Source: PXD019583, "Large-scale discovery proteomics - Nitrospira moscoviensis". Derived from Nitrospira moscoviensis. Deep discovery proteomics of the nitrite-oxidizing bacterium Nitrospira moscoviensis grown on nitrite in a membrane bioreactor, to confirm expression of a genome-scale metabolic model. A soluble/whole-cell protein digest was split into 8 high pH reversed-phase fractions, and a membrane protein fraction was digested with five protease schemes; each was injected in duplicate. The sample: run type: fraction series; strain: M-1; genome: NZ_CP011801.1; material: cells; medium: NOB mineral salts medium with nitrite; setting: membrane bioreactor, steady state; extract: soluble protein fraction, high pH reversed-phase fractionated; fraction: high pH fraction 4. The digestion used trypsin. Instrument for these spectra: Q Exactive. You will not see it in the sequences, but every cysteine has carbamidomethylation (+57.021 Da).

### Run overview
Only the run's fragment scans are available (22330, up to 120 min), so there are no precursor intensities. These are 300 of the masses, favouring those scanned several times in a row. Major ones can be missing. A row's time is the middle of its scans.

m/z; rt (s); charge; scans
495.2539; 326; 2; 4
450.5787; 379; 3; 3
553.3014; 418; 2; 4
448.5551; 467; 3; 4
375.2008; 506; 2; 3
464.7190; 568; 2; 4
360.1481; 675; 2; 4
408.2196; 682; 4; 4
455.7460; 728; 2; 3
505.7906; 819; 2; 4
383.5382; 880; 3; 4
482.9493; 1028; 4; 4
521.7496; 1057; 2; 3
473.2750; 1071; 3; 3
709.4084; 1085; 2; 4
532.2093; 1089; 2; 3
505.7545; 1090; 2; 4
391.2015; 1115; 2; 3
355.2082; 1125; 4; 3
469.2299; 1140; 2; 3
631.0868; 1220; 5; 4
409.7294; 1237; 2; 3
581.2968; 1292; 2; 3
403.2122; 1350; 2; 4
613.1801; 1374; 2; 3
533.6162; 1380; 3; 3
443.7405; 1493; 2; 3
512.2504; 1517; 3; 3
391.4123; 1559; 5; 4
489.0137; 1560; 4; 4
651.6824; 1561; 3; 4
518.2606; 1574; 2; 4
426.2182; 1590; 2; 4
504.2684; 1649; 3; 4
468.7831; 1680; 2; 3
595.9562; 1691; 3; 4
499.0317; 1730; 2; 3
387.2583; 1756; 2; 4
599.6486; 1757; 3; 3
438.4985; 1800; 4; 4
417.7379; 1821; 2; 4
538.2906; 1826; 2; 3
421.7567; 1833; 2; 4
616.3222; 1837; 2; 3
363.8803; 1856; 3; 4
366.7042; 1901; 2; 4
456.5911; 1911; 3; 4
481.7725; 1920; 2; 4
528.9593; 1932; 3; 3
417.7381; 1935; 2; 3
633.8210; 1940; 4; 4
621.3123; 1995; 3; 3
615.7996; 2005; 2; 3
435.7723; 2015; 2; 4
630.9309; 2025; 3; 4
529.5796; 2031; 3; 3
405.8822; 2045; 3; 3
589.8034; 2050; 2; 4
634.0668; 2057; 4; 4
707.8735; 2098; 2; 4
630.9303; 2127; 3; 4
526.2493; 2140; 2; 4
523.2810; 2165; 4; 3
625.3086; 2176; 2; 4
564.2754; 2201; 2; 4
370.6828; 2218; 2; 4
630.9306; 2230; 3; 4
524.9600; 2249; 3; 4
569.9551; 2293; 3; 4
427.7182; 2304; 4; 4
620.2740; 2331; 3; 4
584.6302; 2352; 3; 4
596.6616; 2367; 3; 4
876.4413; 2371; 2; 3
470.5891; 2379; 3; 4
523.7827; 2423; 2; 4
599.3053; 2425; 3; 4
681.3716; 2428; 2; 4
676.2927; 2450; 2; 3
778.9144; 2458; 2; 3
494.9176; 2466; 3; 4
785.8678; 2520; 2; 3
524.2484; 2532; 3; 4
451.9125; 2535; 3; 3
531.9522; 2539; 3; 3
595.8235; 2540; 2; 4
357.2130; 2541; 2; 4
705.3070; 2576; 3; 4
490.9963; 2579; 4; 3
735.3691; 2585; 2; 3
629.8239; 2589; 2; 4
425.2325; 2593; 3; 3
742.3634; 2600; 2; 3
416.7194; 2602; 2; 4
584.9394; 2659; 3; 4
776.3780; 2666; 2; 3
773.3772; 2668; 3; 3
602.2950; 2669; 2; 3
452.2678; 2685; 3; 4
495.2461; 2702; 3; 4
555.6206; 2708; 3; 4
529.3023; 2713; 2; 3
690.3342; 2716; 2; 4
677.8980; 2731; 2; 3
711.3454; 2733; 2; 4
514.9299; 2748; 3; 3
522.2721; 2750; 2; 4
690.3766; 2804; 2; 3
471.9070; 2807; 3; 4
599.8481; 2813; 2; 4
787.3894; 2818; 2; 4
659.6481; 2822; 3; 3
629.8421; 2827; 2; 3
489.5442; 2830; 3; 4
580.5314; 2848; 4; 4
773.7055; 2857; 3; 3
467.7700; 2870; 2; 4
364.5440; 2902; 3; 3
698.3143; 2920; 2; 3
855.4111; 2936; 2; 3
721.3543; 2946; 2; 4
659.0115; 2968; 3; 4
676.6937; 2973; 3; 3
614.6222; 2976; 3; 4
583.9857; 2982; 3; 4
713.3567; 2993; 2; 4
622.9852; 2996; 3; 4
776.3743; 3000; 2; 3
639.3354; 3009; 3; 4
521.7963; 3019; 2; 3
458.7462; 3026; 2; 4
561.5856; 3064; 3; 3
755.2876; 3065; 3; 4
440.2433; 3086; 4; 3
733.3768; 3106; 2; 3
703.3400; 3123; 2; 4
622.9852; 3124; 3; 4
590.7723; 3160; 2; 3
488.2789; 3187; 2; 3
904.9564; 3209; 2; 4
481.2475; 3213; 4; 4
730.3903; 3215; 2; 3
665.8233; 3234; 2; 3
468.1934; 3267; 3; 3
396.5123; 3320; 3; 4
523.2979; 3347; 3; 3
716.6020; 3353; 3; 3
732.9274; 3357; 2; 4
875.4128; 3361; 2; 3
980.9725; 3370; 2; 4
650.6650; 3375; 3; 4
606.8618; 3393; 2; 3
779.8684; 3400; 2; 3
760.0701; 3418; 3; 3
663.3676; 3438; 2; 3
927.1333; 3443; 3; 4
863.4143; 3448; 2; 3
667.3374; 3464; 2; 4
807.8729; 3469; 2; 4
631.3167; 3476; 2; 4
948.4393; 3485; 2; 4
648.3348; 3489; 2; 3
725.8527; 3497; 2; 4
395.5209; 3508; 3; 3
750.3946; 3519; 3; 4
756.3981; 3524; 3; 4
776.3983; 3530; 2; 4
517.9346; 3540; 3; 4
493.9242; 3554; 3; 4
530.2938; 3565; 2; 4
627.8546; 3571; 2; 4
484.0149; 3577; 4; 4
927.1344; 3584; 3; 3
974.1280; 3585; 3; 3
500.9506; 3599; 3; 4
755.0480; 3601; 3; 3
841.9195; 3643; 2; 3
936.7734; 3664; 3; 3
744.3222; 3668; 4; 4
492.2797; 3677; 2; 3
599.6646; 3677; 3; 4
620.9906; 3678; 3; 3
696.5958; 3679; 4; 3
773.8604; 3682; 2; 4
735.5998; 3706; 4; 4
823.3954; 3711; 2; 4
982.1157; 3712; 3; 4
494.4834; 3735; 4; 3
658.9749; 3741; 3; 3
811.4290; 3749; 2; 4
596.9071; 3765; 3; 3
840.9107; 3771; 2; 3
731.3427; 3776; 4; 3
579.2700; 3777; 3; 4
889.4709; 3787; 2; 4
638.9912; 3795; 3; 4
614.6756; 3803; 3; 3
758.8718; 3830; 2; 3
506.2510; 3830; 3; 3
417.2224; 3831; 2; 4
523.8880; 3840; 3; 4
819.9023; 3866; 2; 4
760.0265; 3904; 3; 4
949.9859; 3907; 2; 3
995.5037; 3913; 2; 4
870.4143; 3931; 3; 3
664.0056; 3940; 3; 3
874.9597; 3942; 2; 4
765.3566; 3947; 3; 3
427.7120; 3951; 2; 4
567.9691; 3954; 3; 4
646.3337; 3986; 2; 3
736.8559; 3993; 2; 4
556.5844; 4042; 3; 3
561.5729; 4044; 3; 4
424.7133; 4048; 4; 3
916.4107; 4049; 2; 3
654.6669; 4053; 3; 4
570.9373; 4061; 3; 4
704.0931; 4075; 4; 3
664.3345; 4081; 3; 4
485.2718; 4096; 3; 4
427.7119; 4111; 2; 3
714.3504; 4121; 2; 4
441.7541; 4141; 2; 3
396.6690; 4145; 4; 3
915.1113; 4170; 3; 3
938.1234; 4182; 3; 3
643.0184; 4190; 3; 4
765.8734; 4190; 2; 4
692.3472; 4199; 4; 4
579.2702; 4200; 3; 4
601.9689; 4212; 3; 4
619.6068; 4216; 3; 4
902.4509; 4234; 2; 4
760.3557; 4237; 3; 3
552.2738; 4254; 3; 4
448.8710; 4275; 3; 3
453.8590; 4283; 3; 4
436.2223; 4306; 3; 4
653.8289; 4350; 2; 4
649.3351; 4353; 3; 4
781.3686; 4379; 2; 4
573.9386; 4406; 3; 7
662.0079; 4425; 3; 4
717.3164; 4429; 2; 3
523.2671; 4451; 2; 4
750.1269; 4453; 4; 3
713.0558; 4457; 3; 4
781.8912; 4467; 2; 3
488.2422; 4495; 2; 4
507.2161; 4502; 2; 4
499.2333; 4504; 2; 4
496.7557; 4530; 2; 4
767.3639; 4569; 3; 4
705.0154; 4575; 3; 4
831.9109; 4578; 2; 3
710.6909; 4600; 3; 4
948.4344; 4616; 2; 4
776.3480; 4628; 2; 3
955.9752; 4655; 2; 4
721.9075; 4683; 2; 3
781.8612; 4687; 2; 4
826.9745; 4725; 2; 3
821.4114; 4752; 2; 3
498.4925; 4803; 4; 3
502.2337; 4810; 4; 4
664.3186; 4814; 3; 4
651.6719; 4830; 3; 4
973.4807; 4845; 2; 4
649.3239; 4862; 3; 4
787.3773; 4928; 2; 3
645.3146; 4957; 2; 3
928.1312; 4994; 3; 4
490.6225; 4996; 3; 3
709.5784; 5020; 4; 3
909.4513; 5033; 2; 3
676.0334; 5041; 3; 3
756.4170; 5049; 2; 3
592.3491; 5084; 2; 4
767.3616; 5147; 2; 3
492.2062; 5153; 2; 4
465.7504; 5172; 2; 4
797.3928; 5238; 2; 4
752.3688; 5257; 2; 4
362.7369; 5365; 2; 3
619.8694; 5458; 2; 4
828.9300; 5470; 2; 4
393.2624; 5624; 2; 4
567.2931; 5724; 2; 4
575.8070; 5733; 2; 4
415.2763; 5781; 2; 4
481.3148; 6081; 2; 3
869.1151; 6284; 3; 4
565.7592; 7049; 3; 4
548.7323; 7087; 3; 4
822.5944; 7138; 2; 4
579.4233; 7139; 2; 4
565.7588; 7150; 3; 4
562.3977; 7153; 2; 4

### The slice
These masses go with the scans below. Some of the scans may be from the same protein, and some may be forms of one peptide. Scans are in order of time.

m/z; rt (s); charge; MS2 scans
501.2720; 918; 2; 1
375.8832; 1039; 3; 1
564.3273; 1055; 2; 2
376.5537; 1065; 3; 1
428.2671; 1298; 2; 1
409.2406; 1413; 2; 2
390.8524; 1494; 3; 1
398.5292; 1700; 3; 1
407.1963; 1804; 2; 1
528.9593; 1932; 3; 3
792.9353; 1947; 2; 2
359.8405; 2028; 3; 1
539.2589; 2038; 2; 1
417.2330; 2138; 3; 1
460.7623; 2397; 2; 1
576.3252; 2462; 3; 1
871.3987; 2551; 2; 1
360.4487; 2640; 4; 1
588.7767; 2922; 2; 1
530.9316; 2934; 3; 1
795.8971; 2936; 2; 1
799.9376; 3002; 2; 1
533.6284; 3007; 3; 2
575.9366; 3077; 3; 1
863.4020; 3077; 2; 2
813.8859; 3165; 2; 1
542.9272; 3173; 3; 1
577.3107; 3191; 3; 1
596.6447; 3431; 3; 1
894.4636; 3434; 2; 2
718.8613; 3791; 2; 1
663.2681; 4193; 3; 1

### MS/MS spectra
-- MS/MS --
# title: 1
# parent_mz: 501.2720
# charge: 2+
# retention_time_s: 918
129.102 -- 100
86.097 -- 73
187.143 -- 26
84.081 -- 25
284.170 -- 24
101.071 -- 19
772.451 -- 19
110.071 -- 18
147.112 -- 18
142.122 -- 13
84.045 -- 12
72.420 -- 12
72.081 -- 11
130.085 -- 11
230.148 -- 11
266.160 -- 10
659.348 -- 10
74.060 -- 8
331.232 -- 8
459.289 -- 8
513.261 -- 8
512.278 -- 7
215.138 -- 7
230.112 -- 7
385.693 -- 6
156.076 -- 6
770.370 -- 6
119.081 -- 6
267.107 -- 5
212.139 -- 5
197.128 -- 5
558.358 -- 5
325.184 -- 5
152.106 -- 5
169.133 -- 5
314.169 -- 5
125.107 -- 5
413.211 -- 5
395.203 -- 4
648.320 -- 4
Assignment: LTQFVEHK
Conf.: very strong
Competing matches: -
Ion assignments:
mz,ion
72.08,imm(V)
74.06,imm(T)
84.05,imm(E-H2O)
84.08,imm(K-NH3)
86.10,imm(L/I)
101.07,imm(Q)
110.07,imm(H)
129.10,y1-H2O
130.09,y1-NH3
147.11,y1
187.14,a2
197.13,b2-H2O
215.14,b2
230.11,int TQ
266.16,y2-H2O
267.11,int EH
284.17,y2
325.18,b3-H2O
385.69,y6-NH3++
395.20,y3-H2O
413.21,y3
512.28,y4
659.35,y5
Likely co-fragmented peptide: TKDVVQALK/2 at m/z 501.30, with b2 230.15, y3 331.23, y4 459.29, y5 558.36, y7 772.45

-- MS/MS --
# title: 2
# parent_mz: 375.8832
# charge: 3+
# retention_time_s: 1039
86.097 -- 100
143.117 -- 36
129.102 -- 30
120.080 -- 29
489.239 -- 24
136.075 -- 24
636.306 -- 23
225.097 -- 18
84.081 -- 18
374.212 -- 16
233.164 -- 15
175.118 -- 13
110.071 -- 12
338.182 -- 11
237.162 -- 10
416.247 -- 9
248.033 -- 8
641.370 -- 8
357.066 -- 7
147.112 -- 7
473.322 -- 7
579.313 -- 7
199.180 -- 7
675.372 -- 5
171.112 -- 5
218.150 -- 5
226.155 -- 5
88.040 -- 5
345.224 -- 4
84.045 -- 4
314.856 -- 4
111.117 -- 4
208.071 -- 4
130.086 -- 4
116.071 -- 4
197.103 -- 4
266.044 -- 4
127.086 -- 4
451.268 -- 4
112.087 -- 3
Assignment: SHLLSDGLRK
Conf.: very strong
Competing matches: -
Ion assignments:
mz,ion
84.08,imm(K-NH3)
86.10,imm(L/I)
88.04,imm(D)
110.07,imm(H)
112.09,imm(R-NH3)
129.10,y1-H2O
130.09,y1-NH3
147.11,y1
197.10,a2
225.10,b2
237.16,y4++
338.18,b3
451.27,b4
473.32,y4
675.37,y6

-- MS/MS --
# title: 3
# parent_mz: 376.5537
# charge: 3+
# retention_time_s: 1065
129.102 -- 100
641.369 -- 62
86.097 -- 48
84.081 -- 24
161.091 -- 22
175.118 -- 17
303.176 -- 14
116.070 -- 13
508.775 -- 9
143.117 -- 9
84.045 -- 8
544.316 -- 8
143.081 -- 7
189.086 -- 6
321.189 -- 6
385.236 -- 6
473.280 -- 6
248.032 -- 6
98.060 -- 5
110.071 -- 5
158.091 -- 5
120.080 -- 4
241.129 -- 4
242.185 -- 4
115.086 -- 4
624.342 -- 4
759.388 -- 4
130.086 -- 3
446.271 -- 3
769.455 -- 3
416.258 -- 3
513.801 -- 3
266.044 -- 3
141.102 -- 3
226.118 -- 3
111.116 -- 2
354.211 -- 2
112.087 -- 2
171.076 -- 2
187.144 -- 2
Assignment: TSGLKPAGLGAR
Conf.: very strong
Competing matches: -
Ion assignments:
mz,ion
84.08,imm(K-NH3)
86.10,imm(L/I)
112.09,imm(R-NH3)
158.09,y1-NH3
161.09,a2
171.08,b2-H2O
175.12,y1
189.09,b2
226.12,int PAG
242.19,int LK
303.18,y3
321.19,y7++
354.21,int KPAG
385.24,y8++
416.26,y4
473.28,y5
513.80,y11++
544.32,y6
624.34,y7-NH3
641.37,y7

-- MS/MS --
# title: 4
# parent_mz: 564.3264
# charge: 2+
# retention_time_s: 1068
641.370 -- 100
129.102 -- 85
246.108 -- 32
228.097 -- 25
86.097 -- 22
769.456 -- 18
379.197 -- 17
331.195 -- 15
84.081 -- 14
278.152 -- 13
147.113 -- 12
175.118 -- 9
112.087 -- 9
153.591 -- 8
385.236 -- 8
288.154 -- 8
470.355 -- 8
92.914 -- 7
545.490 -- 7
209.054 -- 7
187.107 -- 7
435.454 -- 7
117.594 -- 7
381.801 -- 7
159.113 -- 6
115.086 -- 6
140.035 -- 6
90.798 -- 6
Same neutral mass as scan 3, at another charge and at about the same time. Shared peaks include scan 3's y1, y7 and y8++.
Assignment: TSGLKPAGLGAR
Conf.: strong
Competing matches: -
Ion assignments:
mz,ion
84.08,imm(K-NH3)
86.10,imm(L/I)
112.09,imm(R-NH3)
175.12,y1
228.10,b3-H2O
246.11,b3
385.24,y8++
641.37,y7
769.46,y8

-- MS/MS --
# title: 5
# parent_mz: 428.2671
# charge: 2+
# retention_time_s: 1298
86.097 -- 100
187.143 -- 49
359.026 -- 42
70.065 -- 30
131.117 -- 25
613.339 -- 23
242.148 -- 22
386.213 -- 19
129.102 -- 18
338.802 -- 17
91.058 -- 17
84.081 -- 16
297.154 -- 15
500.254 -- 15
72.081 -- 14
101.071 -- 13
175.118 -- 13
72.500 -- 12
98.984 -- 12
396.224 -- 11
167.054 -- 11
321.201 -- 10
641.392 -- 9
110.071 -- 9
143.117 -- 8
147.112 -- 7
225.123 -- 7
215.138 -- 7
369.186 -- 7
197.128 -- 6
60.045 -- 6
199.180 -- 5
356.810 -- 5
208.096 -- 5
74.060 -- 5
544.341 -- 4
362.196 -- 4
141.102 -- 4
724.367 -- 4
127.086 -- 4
Assignment: TLPAQVVK
Conf.: strong
Competing matches: -
Ion assignments:
mz,ion
70.07,imm(P)
72.08,imm(V)
74.06,a1
84.08,imm(K-NH3)
86.10,imm(L/I)
101.07,imm(Q)
129.10,y1-H2O
147.11,y1
187.14,a2
197.13,b2-H2O
215.14,b2
297.15,int PAQ
321.20,y6++
396.22,int PAQV
544.34,y5
641.39,y6

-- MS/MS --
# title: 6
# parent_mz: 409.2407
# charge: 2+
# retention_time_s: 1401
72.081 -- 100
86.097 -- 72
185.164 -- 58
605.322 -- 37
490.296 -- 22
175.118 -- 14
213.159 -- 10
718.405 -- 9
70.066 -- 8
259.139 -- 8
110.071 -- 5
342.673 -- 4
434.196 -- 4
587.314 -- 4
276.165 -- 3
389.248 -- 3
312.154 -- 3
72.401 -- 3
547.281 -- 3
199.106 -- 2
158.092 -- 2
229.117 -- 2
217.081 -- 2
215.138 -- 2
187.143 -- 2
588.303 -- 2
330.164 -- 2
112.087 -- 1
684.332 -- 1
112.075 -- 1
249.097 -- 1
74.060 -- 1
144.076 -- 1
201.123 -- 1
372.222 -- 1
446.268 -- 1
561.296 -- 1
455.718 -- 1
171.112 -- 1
Assignment: VLDTITR
Conf.: very strong
Competing matches: -
Ion assignments:
mz,ion
72.08,imm(V)
74.06,imm(T)
86.10,imm(L/I)
112.09,imm(R-NH3)
158.09,y1-NH3
175.12,y1
185.16,a2
187.14,int TI-CO
201.12,int LD-CO
213.16,b2
215.14,int TI
217.08,int DT
229.12,int LD
259.14,y2-NH3
276.17,y2
312.15,int LDT-H2O
330.16,int LDT
372.22,y3-NH3
389.25,y3
490.30,y4
587.31,y5-H2O
605.32,y5
718.41,y6

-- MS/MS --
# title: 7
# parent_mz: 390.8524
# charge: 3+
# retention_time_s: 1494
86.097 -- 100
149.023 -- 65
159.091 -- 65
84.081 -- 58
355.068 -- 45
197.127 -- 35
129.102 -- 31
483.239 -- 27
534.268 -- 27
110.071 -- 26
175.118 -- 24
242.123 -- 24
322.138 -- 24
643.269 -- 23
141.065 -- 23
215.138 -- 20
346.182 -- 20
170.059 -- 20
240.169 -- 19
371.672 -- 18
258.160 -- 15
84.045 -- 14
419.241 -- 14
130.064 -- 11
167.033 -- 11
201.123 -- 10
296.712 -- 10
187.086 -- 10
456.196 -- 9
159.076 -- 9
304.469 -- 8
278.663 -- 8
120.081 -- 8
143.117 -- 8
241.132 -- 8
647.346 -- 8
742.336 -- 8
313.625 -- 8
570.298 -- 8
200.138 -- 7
Assignment: ELWVCHGNR
Conf.: very strong
Competing matches: -
Ion assignments:
mz,ion
84.05,imm(E-H2O)
86.10,imm(L/I)
110.07,imm(H)
159.09,imm(W)
175.12,y1
215.14,a2
242.12,y4++
313.63,y5-NH3++
322.14,y5++
346.18,y3
371.67,y6++
456.20,y7-NH3++
483.24,y4
643.27,y5
742.34,y6

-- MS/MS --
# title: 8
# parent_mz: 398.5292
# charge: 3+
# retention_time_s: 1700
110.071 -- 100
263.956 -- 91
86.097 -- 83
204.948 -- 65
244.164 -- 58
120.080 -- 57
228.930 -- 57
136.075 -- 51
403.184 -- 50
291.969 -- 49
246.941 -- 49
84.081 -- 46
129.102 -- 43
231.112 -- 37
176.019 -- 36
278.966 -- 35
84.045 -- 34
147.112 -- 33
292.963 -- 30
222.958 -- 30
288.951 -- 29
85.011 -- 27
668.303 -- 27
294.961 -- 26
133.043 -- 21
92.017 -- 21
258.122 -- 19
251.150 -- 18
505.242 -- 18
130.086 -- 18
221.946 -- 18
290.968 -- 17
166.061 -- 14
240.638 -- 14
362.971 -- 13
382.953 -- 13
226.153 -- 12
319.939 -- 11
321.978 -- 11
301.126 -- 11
Assignment: QFIHYTCPK
Conf.: very strong
Competing matches: -
Ion assignments:
mz,ion
84.05,imm(Q-NH3)
84.08,imm(K-NH3)
86.10,imm(L/I)
110.07,imm(H)
120.08,imm(F)
129.10,y1-H2O
130.09,y1-NH3
133.04,imm(C(cam))
136.08,imm(Y)
147.11,y1
226.15,y2-H2O
244.16,y2
258.12,b2-H2O
403.18,y6++
505.24,y4
668.30,y5

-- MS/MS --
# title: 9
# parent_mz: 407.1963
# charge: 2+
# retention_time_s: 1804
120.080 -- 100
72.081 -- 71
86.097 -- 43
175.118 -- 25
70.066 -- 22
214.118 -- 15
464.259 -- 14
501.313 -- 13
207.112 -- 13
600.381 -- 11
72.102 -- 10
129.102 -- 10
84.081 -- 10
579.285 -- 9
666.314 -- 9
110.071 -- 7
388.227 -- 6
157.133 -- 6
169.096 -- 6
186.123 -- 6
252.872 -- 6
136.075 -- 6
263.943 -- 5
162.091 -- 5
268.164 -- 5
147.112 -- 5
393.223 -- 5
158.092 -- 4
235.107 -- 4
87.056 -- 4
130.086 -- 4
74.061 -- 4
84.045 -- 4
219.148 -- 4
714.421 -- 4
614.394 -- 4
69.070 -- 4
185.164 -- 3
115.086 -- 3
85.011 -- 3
Assignment: FSDAAFR
Conf.: very strong
Competing matches: -
Ion assignments:
mz,ion
120.08,imm(F)
158.09,y1-NH3
175.12,y1
207.11,a2
235.11,b2
393.22,y3
464.26,y4
579.29,y5
666.31,y6
Likely co-fragmented peptide: VNVLNVR/2 at m/z 407.25, with b2 214.12, y3 388.23, y4 501.31, y5 600.38, y6 714.42

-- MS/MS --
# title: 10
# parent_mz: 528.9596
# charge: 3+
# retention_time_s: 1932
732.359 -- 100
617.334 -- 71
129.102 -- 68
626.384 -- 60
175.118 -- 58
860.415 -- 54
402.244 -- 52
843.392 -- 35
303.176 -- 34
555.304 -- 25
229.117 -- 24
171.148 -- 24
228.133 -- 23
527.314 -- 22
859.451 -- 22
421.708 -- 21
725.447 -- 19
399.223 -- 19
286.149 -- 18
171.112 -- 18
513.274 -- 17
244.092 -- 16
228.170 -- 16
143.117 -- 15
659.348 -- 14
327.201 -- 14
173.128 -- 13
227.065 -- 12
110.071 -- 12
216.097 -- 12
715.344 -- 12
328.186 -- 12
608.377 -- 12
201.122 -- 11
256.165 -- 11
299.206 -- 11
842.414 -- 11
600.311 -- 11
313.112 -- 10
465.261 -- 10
Assignment: VKVEVAVQDSQVQR
Conf.: very strong
Competing matches: -
Ion assignments:
mz,ion
143.12,int VA-CO
171.11,int VA
175.12,y1
201.12,int VE-CO
216.10,int SQ
228.13,int VQ
228.17,b2
229.12,int VE
244.09,int QD
286.15,y2-NH3
303.18,y2
328.19,int VEV
399.22,int VEVA
402.24,y3
421.71,y7-H2O++
513.27,y4-NH3
600.31,y5-NH3
608.38,b6-H2O
617.33,y5
626.38,b6
725.45,b7
732.36,y6
842.41,y7-H2O
843.39,y7-NH3
860.42,y7

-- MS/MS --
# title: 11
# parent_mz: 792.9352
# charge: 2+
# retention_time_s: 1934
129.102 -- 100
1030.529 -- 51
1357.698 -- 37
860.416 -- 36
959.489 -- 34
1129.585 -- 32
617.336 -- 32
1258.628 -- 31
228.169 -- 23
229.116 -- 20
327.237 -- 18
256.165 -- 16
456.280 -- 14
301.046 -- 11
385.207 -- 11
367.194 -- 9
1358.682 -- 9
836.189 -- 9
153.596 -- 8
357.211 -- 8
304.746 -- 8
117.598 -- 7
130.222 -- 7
The same neutral mass as scan 10, at another charge and at about the same time. Shared peaks include that scan's b2, y5 and y7.
Assignment: VKVEVAVQDSQVQR
Conf.: very strong
Competing matches: -
Ion assignments:
mz,ion
228.17,b2
229.12,int VE
327.24,b3
357.21,int KVE
456.28,b4
617.34,y5
860.42,y7
959.49,y8
1030.53,y9
1129.59,y10
1258.63,y11
1357.70,y12

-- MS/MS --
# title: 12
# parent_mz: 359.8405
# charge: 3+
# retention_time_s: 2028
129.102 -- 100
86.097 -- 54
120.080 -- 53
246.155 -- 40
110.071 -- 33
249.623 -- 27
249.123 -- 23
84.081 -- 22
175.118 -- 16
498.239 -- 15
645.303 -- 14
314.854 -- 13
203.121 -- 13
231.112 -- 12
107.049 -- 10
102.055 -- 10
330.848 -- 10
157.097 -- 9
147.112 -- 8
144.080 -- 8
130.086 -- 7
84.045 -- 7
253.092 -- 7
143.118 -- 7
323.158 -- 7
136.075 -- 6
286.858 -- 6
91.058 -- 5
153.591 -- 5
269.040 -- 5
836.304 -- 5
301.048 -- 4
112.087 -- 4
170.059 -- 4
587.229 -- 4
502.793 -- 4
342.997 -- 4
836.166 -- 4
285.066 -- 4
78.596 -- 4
Assignment: GVEFFHDAR
Conf.: very strong
Competing matches: -
Ion assignments:
mz,ion
84.05,imm(E-H2O)
102.06,imm(E)
110.07,imm(H)
112.09,imm(R-NH3)
120.08,imm(F)
129.10,a2
157.10,b2
175.12,y1
246.16,y2
249.62,y4++
253.09,int HD
323.16,y5++
498.24,y4
645.30,y5

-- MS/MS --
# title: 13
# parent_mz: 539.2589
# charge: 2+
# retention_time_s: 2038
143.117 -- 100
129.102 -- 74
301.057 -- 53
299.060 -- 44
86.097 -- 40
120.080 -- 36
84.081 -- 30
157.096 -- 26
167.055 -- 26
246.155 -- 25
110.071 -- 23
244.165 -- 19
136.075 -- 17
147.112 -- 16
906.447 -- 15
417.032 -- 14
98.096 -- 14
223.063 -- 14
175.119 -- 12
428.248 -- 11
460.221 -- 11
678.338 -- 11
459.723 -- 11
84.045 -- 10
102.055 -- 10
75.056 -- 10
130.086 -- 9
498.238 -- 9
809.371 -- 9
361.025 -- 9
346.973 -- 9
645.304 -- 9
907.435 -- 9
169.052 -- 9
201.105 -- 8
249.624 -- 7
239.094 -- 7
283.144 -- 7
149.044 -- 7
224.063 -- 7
The same neutral mass as scan 12, at another charge and at about the same time. Shared peaks include that scan's b2, y1, y2, y4, y4++ and y5.
Assignment: GVEFFHDAR
Conf.: very strong
Competing matches: -
Ion assignments:
mz,ion
84.05,imm(E-H2O)
102.06,imm(E)
110.07,imm(H)
120.08,imm(F)
129.10,a2
157.10,b2
175.12,y1
246.16,y2
249.62,y4++
498.24,y4
645.30,y5

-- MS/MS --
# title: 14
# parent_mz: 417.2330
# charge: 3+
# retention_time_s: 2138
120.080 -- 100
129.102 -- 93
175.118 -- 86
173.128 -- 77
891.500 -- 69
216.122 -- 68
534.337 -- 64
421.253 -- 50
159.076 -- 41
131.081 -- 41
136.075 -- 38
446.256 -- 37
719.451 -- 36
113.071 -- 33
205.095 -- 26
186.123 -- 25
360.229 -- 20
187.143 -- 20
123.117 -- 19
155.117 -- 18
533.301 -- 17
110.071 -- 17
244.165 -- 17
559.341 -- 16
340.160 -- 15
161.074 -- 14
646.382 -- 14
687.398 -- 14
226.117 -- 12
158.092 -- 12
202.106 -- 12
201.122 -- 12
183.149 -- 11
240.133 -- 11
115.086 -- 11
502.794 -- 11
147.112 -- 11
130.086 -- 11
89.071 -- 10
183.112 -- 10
Assignment: TGSIGDGKIFVR
Conf.: very strong
Competing matches: -
Ion assignments:
mz,ion
120.08,imm(F)
131.08,a2
158.09,y1-NH3
159.08,b2
173.13,int SI-CO
175.12,y1
183.11,int SI-H2O
186.12,int GK
201.12,int SI
360.23,y6++
421.25,y3
446.26,y8++
502.79,y9++
534.34,y4
719.45,y6
891.50,y8

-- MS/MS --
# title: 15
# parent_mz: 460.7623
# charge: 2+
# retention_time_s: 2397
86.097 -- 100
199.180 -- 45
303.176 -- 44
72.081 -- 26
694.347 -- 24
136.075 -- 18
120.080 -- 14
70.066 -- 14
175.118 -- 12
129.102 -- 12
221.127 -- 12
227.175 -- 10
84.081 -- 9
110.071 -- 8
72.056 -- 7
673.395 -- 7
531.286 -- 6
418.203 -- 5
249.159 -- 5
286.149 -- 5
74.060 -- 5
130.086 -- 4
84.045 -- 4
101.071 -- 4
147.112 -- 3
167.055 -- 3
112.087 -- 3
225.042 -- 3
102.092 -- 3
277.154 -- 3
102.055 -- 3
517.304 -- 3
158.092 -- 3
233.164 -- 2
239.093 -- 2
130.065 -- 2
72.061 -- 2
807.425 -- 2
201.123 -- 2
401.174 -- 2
Assignment: LIYLDQR
Conf.: very strong
Competing matches: -
Ion assignments:
mz,ion
84.05,imm(Q-NH3)
86.10,imm(L/I)
101.07,imm(Q)
112.09,imm(R-NH3)
136.08,imm(Y)
158.09,y1-NH3
175.12,y1
199.18,a2
227.18,b2
249.16,int IY-CO
277.15,int IY
286.15,y2-NH3
303.18,y2
401.17,y3-NH3
418.20,y3
531.29,y4
694.35,y5
807.43,y6

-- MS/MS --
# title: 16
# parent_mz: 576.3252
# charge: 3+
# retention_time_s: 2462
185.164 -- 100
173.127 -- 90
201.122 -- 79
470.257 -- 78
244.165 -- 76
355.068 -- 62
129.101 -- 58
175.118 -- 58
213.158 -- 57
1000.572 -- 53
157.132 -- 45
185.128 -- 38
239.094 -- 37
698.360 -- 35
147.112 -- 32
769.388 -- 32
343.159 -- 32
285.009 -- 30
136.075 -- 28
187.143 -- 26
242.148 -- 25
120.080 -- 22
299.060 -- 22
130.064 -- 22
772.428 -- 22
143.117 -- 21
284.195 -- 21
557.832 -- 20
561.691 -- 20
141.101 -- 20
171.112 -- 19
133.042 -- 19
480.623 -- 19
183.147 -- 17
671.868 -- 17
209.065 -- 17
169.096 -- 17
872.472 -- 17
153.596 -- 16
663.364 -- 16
Assignment: IASINDLPIKETERK
Conf.: weak
Competing matches: -
Ion assignments:
mz,ion
129.10,y1-H2O
147.11,y1
157.13,a2
185.13,b2
244.17,a3
343.16,int IND
663.36,y11-NH3++
671.87,y11++
772.43,y6-H2O
1000.57,y8

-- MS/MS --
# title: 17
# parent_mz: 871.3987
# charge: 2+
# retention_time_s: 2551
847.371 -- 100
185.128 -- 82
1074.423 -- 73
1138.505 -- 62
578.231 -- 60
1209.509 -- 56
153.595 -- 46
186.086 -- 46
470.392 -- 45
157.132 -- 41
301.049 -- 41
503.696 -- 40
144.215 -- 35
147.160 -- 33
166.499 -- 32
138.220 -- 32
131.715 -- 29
Assignment: LAVGQAQYSM[Oxidation]VCNER
Conf.: weak
Competing matches: -
Ion assignments:
mz,ion
157.13,a2
185.13,b2
578.23,y4
847.37,y7-CH4SO
1074.42,y8

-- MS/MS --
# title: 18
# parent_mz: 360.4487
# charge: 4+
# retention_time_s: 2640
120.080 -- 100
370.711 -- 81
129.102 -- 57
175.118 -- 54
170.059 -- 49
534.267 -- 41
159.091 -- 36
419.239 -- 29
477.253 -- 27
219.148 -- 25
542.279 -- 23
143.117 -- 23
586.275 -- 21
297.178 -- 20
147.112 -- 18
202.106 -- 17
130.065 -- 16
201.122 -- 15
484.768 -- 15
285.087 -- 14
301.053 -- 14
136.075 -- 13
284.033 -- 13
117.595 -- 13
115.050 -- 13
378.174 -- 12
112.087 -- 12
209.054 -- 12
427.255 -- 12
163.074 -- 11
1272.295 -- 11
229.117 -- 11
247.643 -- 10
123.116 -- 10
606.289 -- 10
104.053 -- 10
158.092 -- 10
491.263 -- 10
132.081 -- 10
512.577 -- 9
Assignment: GGIKDDIFVYRR
Conf.: very strong
Competing matches: -
Ion assignments:
mz,ion
112.09,imm(R-NH3)
115.05,b2
120.08,imm(F)
136.08,imm(Y)
158.09,y1-NH3
175.12,y1
201.12,int DI-CO
229.12,int DI
247.64,y3++
297.18,y4++
370.71,y5++
419.24,int VYR
427.26,y6++
477.25,y3-NH3
484.77,y7++
542.28,y8++
586.28,b6

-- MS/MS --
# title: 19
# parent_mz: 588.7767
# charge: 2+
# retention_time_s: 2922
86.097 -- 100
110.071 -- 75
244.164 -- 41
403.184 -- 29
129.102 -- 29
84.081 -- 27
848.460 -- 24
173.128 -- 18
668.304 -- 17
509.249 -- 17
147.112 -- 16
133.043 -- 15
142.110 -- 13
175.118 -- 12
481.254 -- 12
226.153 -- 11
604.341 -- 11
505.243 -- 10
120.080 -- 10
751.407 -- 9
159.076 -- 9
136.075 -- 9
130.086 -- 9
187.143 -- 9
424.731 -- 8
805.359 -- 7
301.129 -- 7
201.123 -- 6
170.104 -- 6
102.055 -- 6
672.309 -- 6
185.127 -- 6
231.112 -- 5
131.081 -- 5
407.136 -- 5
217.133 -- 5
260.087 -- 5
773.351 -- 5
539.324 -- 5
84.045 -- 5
Compared with scan 8, this peptide measures about 17.03 Da lighter. The peaks in common include scan 8's y1, y2, y4, y5 and y6++.
Assignment: [Gln->pyro-Glu]-QFIHYTCPK
Conf.: very strong
Competing matches: -
Ion assignments:
mz,ion
84.05,a1
84.08,imm(K-NH3)
86.10,imm(L/I)
110.07,imm(H)
120.08,imm(F)
129.10,y1-H2O
130.09,y1-NH3
133.04,imm(C(cam))
136.08,imm(Y)
147.11,y1
226.15,y2-H2O
231.11,a2
244.16,y2
301.13,int HY
403.18,y6++
481.25,a4
505.24,y4
509.25,b4
668.30,y5
672.31,b5
773.35,b6
805.36,y6

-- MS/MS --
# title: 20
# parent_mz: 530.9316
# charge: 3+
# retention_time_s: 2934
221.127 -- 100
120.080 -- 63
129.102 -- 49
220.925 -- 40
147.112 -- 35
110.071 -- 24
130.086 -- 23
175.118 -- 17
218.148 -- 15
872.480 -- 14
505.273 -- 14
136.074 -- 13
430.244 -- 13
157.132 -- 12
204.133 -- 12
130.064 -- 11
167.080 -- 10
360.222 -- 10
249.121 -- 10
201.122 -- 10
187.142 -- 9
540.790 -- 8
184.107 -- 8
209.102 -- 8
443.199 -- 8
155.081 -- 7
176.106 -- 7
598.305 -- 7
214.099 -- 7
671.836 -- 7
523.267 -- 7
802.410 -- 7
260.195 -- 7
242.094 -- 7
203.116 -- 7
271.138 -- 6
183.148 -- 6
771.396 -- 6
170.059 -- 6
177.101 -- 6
Assignment: TFFDAHGEQVVAAAK
Conf.: very strong
Competing matches: -
Ion assignments:
mz,ion
110.07,imm(H)
120.08,imm(F)
129.10,y1-H2O
130.09,y1-NH3
147.11,y1
201.12,y2-NH3
209.10,int AH
218.15,y2
221.13,a2
249.12,b2
360.22,y4
505.27,y10++
540.79,y11++
598.31,y12++
671.84,y13++
872.48,y9

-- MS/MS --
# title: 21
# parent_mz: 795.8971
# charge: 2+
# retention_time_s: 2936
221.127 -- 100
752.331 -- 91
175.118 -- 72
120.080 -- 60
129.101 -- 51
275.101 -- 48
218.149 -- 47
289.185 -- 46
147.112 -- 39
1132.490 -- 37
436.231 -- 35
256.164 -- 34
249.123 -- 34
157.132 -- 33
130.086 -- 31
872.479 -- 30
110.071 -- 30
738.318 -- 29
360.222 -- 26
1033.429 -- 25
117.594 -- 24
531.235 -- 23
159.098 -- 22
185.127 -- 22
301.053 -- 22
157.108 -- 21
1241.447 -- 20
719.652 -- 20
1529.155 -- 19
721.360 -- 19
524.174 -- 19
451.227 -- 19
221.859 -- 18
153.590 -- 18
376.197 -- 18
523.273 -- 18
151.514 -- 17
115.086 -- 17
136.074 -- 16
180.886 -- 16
Same neutral mass as scan 20, at another charge and at about the same time. Recurring here: that scan's b2, y1, y2, y4 and y9.
Assignment: TFFDAHGEQVVAAAK
Conf.: very strong
Competing matches: -
Ion assignments:
mz,ion
110.07,imm(H)
120.08,imm(F)
129.10,y1-H2O
130.09,y1-NH3
147.11,y1
218.15,y2
221.13,a2
249.12,b2
289.19,y3
360.22,y4
872.48,y9
1033.43,b9
1132.49,b10

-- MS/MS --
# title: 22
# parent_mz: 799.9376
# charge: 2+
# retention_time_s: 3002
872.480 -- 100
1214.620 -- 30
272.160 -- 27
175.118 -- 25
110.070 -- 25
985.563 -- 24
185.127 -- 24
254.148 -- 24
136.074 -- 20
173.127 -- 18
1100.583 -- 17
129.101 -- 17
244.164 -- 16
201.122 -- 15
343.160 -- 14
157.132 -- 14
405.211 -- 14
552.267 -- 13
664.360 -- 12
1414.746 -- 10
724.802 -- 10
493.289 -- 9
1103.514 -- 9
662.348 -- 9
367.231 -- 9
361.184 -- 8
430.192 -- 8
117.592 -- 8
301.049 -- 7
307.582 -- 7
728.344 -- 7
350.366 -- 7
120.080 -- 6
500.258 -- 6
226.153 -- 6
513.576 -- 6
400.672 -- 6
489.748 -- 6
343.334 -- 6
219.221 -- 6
Assignment: IASINDLPIKETER
Conf.: very strong
Competing matches: -
Ion assignments:
mz,ion
157.13,a2
173.13,int SI-CO
175.12,y1
185.13,b2
201.12,int SI
244.16,a3
254.15,b3-H2O
272.16,b3
343.16,int IND
367.23,b4-H2O
405.21,y3
430.19,int SIND
493.29,y8++
662.35,y5
664.36,y11++
872.48,y7
985.56,y8
1100.58,y9
1214.62,y10
1414.75,y12

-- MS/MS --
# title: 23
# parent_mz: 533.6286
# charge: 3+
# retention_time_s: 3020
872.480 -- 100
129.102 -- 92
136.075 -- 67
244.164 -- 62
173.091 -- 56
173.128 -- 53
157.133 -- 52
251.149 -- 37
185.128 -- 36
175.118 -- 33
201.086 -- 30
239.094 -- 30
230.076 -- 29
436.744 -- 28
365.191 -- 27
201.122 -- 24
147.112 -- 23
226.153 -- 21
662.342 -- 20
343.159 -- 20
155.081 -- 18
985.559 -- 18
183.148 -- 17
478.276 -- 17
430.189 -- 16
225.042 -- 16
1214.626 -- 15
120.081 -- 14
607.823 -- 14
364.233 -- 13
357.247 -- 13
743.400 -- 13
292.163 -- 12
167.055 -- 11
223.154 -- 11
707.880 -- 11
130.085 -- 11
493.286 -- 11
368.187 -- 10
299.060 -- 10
Same neutral mass as scan 22, at another charge and at about the same time. The peaks in common include that scan's b2, y1, y5, y7, y8, y8++ and y10.
Assignment: IASINDLPIKETER
Conf.: very strong
Competing matches: -
Ion assignments:
mz,ion
157.13,a2
175.12,y1
185.13,b2
244.16,a3
343.16,int IND
430.19,int SIND
436.74,y7++
493.29,y8++
607.82,y10++
662.34,y5
707.88,y12++
743.40,y13++
872.48,y7
985.56,y8
1214.63,y10

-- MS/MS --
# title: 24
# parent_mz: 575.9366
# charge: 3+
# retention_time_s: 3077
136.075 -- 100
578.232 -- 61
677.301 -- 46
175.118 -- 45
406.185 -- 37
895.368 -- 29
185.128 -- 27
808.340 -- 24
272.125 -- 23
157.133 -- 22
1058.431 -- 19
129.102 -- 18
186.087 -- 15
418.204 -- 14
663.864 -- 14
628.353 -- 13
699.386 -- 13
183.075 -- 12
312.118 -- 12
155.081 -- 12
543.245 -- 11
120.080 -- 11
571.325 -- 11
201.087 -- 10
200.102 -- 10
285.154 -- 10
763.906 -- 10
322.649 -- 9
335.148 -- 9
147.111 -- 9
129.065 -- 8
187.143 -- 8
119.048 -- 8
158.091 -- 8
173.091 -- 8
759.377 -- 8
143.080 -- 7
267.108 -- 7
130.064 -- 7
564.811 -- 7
Assignment: LAVGQAQYSMVCNER
Conf.: very strong
Competing matches: -
Ion assignments:
mz,ion
136.08,imm(Y)
157.13,a2
158.09,y1-NH3
175.12,y1
185.13,b2
186.09,int GQ
200.10,int QA
285.15,int VGQ
418.20,y3
578.23,y4
677.30,y5
808.34,y6
895.37,y7
1058.43,y8

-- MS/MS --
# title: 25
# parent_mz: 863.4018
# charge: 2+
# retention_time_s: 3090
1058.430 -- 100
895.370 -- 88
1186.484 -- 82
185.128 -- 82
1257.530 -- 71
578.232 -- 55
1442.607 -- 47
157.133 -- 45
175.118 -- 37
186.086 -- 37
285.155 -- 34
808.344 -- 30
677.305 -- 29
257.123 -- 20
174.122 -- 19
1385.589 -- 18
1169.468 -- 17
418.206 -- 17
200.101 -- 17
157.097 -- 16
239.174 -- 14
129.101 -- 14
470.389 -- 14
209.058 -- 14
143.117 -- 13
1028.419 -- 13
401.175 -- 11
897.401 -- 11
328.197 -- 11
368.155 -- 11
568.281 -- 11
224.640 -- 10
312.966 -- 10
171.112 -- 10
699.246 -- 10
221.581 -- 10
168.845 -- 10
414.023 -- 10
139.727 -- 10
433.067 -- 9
Same neutral mass as scan 24, in a different charge state and at about the same time. Shared peaks include that scan's b2, y1, y3, y4, y5, y6, y7 and y8.
Assignment: LAVGQAQYSMVCNER
Conf.: very strong
Competing matches: -
Ion assignments:
mz,ion
129.10,int VG-CO
143.12,int AV-CO
157.10,int VG
157.13,a2
171.11,int AV
175.12,y1
185.13,b2
186.09,int GQ
200.10,int QA
257.12,int GQA
285.16,int VGQ
401.18,y3-NH3
418.21,y3
578.23,y4
677.31,y5
808.34,y6
895.37,y7
1058.43,y8
1169.47,y9-NH3
1186.48,y9
1257.53,y10
1385.59,y11
1442.61,y12

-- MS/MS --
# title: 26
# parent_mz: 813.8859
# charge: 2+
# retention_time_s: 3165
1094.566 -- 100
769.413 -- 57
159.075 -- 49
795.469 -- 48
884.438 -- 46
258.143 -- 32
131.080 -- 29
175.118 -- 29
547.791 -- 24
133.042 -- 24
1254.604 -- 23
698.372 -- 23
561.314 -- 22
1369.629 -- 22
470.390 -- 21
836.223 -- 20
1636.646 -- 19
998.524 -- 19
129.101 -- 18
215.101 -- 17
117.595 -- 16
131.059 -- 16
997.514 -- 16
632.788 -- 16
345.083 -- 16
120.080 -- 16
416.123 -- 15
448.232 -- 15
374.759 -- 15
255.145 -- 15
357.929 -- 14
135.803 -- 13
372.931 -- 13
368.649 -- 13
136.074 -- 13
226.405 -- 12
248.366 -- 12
Assignment: SAVDCPIDAHLCLR
Conf.: very strong
Competing matches: -
Ion assignments:
mz,ion
131.08,a2
133.04,imm(C(cam))
159.08,b2
175.12,y1
215.10,int VD
258.14,b3
448.23,y3
547.79,y9++
561.31,y4
698.37,y5
769.41,y6
884.44,y7
997.51,y8
998.52,y8 iso1
1094.57,y9
1254.60,y10
1369.63,y11

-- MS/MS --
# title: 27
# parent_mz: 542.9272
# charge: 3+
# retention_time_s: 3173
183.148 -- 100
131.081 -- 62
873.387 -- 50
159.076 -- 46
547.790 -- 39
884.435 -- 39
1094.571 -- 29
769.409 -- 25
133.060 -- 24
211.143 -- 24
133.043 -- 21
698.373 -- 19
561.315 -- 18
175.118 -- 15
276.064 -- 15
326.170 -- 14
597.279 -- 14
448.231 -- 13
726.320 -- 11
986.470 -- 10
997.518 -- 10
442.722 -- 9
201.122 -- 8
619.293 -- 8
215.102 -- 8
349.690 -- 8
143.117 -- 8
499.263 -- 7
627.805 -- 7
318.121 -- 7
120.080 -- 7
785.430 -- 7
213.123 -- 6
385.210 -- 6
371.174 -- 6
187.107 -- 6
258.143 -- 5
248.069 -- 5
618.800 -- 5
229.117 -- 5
Same neutral mass as scan 26, at another charge and at about the same time. The peaks in common include that scan's y3, y4, y5, y6, y7, y8, y9 and y9++.
Assignment: SAVDCPIDAHLCLR
Conf.: very strong
Competing matches: -
Ion assignments:
mz,ion
131.08,a2
133.04,imm(C(cam))
159.08,b2
175.12,y1
183.15,int PI-CO
187.11,int VD-CO
201.12,int ID-CO
211.14,int PI
215.10,int VD
229.12,int ID
248.07,int DC-CO
258.14,b3
276.06,int DC
326.17,int PID
349.69,y5++
371.17,int CPI
385.21,y6++
442.72,y7++
448.23,y3
499.26,y8++
547.79,y9++
561.32,y4
618.80,y10-H2O++
619.29,y10-NH3++
627.81,y10++
698.37,y5
769.41,y6
884.44,y7
997.52,y8
1094.57,y9

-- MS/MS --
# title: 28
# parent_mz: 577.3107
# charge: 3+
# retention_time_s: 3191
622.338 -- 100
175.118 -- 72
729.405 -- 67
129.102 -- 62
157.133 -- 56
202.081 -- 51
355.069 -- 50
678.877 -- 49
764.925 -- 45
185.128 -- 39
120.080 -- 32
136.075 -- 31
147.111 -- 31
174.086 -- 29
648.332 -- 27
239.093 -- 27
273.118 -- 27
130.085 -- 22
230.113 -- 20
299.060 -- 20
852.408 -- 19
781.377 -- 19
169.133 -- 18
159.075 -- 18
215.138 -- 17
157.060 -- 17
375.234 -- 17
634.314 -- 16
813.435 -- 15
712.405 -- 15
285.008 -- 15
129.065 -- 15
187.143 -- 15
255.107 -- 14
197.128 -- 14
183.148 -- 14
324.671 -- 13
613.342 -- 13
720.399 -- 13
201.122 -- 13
Assignment: NSATLSGQEIVEAVRR
Conf.: strong
Competing matches: -
Ion assignments:
mz,ion
159.08,int SA
174.09,a2
175.12,y1
187.14,int TL-CO
197.13,int TL-H2O
201.12,int LS
202.08,b2
215.14,int TL
255.11,b3-H2O
273.12,b3
613.34,y5-NH3
622.34,y11++
678.88,y12++
712.41,y6-NH3
720.40,y13-H2O++
729.41,y13++
764.93,y14++

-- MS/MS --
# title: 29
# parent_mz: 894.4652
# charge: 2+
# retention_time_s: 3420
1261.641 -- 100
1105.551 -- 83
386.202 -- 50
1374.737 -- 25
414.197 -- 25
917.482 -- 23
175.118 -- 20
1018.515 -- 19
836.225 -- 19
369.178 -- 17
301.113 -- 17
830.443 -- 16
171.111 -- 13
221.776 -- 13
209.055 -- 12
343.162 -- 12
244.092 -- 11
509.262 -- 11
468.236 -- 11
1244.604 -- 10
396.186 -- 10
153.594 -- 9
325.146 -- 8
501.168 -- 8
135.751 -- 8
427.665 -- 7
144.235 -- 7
Assignment: AGDGLIGVSTSGNSANLVR
Conf.: very strong
Competing matches: -
Ion assignments:
mz,ion
171.11,int GL
175.12,y1
244.09,b3
301.11,b4
343.16,int GDGL
386.20,a5
396.19,b5-H2O
414.20,b5
509.26,b6-H2O
830.44,y8
917.48,y9
1018.52,y10
1105.55,y11
1244.60,y13-NH3
1261.64,y13
1374.74,y14

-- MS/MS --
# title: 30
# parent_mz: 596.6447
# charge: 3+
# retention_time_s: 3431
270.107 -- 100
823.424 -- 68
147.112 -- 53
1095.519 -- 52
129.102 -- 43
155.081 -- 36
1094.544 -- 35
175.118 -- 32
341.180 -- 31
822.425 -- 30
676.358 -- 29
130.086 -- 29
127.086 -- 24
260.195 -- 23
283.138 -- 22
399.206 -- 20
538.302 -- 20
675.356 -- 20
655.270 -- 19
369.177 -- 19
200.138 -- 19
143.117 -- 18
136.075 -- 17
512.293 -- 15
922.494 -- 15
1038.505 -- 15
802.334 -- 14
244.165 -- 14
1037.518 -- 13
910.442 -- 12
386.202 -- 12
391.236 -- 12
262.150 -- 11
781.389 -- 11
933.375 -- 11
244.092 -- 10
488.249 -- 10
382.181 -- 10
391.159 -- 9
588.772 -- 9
Assignment: AGDGLIGVSTSGNSANLVR
Conf.: weak
Competing matches: -
Ion assignments:
mz,ion
175.12,y1
244.09,b3

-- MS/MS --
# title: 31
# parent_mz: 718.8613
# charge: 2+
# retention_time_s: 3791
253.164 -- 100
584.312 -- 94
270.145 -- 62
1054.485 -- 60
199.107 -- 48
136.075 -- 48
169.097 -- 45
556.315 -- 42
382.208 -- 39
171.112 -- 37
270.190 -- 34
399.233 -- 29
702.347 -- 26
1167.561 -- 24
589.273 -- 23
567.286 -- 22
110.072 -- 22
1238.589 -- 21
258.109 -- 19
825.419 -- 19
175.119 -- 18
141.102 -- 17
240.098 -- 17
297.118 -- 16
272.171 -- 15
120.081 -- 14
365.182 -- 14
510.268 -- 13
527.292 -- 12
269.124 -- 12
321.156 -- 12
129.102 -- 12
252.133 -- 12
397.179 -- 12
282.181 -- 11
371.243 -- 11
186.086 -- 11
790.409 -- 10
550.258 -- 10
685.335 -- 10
Assignment: TPALGGDTVWTYR
Conf.: strong
Competing matches: -
Ion assignments:
mz,ion
136.08,imm(Y)
171.11,a2
175.12,y1
199.11,b2
252.13,b3-H2O
270.15,b3
282.18,int PAL
321.16,y2-NH3
825.42,y6
1054.49,y9
1167.56,y10
1238.59,y11

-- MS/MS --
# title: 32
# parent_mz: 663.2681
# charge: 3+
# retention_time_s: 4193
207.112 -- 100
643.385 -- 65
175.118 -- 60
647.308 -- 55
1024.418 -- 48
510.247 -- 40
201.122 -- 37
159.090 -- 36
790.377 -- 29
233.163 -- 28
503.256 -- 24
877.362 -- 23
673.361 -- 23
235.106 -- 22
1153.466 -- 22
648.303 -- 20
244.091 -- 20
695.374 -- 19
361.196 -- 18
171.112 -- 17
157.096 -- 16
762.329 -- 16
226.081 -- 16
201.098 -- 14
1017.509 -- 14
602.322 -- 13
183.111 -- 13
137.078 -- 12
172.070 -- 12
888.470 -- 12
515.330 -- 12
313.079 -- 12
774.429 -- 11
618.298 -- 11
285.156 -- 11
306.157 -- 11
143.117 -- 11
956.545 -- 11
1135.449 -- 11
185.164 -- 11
Assignment: AYGNENWEFDDHGFMR
Conf.: very strong
Competing matches: -
Ion assignments:
mz,ion
159.09,imm(W)
172.07,int GN
175.12,y1
207.11,a2
226.08,int NE-H2O
235.11,b2
244.09,int NE
306.16,y2
510.25,y4
647.31,y5
762.33,y6
877.36,y7
1024.42,y8
1135.45,y9-H2O
1153.47,y9
Likely co-fragmented peptide: EVELKNPYENMGAQLVR/3 at m/z 664.00, with y4 515.33, y6 643.39, y7 774.43, y8 888.47, y9 1017.51

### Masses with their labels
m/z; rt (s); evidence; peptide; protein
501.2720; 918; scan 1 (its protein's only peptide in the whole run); LTQFVEHK; Carrier domain-containing protein (A0A0K2GFZ8) (rests on one peptide)
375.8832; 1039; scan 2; SHLLSDGLRK; histidine kinase (A0A0K2GHJ7)
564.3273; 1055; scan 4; TSGLKPAGLGAR; gcvT
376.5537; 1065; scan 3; TSGLKPAGLGAR; gcvT
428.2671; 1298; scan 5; TLPAQVVK; gcvT
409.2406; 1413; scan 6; VLDTITR; glnB
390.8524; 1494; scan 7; ELWVCHGNR; 50S ribosomal protein L21 (A0A0K2G9U1)
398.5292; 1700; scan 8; QFIHYTCPK; Uncharacterized protein (A0A0K2G7W9)
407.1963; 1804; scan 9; FSDAAFR; hoxA
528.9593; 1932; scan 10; VKVEVAVQDSQVQR; glnB
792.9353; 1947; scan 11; VKVEVAVQDSQVQR; glnB
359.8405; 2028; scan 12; GVEFFHDAR; hoxA
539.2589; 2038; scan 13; GVEFFHDAR; hoxA
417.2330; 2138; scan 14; TGSIGDGKIFVR; glnB
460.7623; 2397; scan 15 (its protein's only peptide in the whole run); LIYLDQR; Putative Proline iminopeptidase (A0A0K2GFI6) (rests on one peptide)
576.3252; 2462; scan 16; IASINDLPIKETERK (uncertain); 50S ribosomal protein L21 (A0A0K2G9U1), if the peptide is right
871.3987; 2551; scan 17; LAVGQAQYSM[Oxidation]VCNER (uncertain); gcvT, if the peptide is right
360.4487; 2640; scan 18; GGIKDDIFVYRR; gcvT
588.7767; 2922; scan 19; [Gln->pyro-Glu]-QFIHYTCPK; Uncharacterized protein (A0A0K2G7W9)
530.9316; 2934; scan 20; TFFDAHGEQVVAAAK; gmhA
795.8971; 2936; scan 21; TFFDAHGEQVVAAAK; gmhA
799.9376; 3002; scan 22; IASINDLPIKETER; 50S ribosomal protein L21 (A0A0K2G9U1)
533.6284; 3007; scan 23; IASINDLPIKETER; 50S ribosomal protein L21 (A0A0K2G9U1)
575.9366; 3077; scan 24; LAVGQAQYSMVCNER; gcvT
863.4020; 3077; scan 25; LAVGQAQYSMVCNER; gcvT
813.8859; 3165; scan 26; SAVDCPIDAHLCLR; PilZ domain-containing protein (A0A0K2G9W6)
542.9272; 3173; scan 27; SAVDCPIDAHLCLR; PilZ domain-containing protein (A0A0K2G9W6)
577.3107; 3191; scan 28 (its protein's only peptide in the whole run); NSATLSGQEIVEAVRR; Ribbon-helix-helix protein CopG domain-containing protein (A0A0K2G9V2) (rests on one peptide)
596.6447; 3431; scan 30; AGDGLIGVSTSGNSANLVR (uncertain); gmhA, if the peptide is right
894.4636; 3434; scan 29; AGDGLIGVSTSGNSANLVR; gmhA
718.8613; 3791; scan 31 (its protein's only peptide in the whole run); TPALGGDTVWTYR; Lipoprotein SmpA/OmlA domain-containing protein (A0A0K2GJP1) (rests on one peptide)
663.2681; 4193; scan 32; AYGNENWEFDDHGFMR; 50S ribosomal protein L21 (A0A0K2G9U1)

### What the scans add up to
- Scans 3, 4, 5, 18, 24 and 25: 4 peptides of Aminomethyltransferase (gcvT, A0A0K2G6S5). These scans cover residues 76-102, 217-228 and 350-357 of its 367 residues. Scan 17 may belong here too.
- Scans 6, 10, 11 and 14: 3 peptides of Nitrogen regulatory protein PII (glnB, A0A0K2G9Q0). These scans cover residues 59-79 and 83-94 of its 112 residues.
- Scans 7, 22, 23 and 32: 3 peptides of 50S ribosomal protein L21 (NITMOv2_1282, A0A0K2G9U1). These scans cover residues 97-105, 124-139 and 142-155 of its 176 residues. Scan 16 may belong here too.
- Scans 9, 12 and 13: 2 peptides of Hydrogenase transcriptional regulatory protein (hoxA, A0A088N9I8). These scans cover residues 64-72 and 140-146 of its 490 residues.
- Scans 20, 21 and 29: 2 peptides of Phosphoheptose isomerase (gmhA, A0A088ND31). These scans cover residues 45-59 and 136-154 of its 229 residues. Scan 30 may belong here too.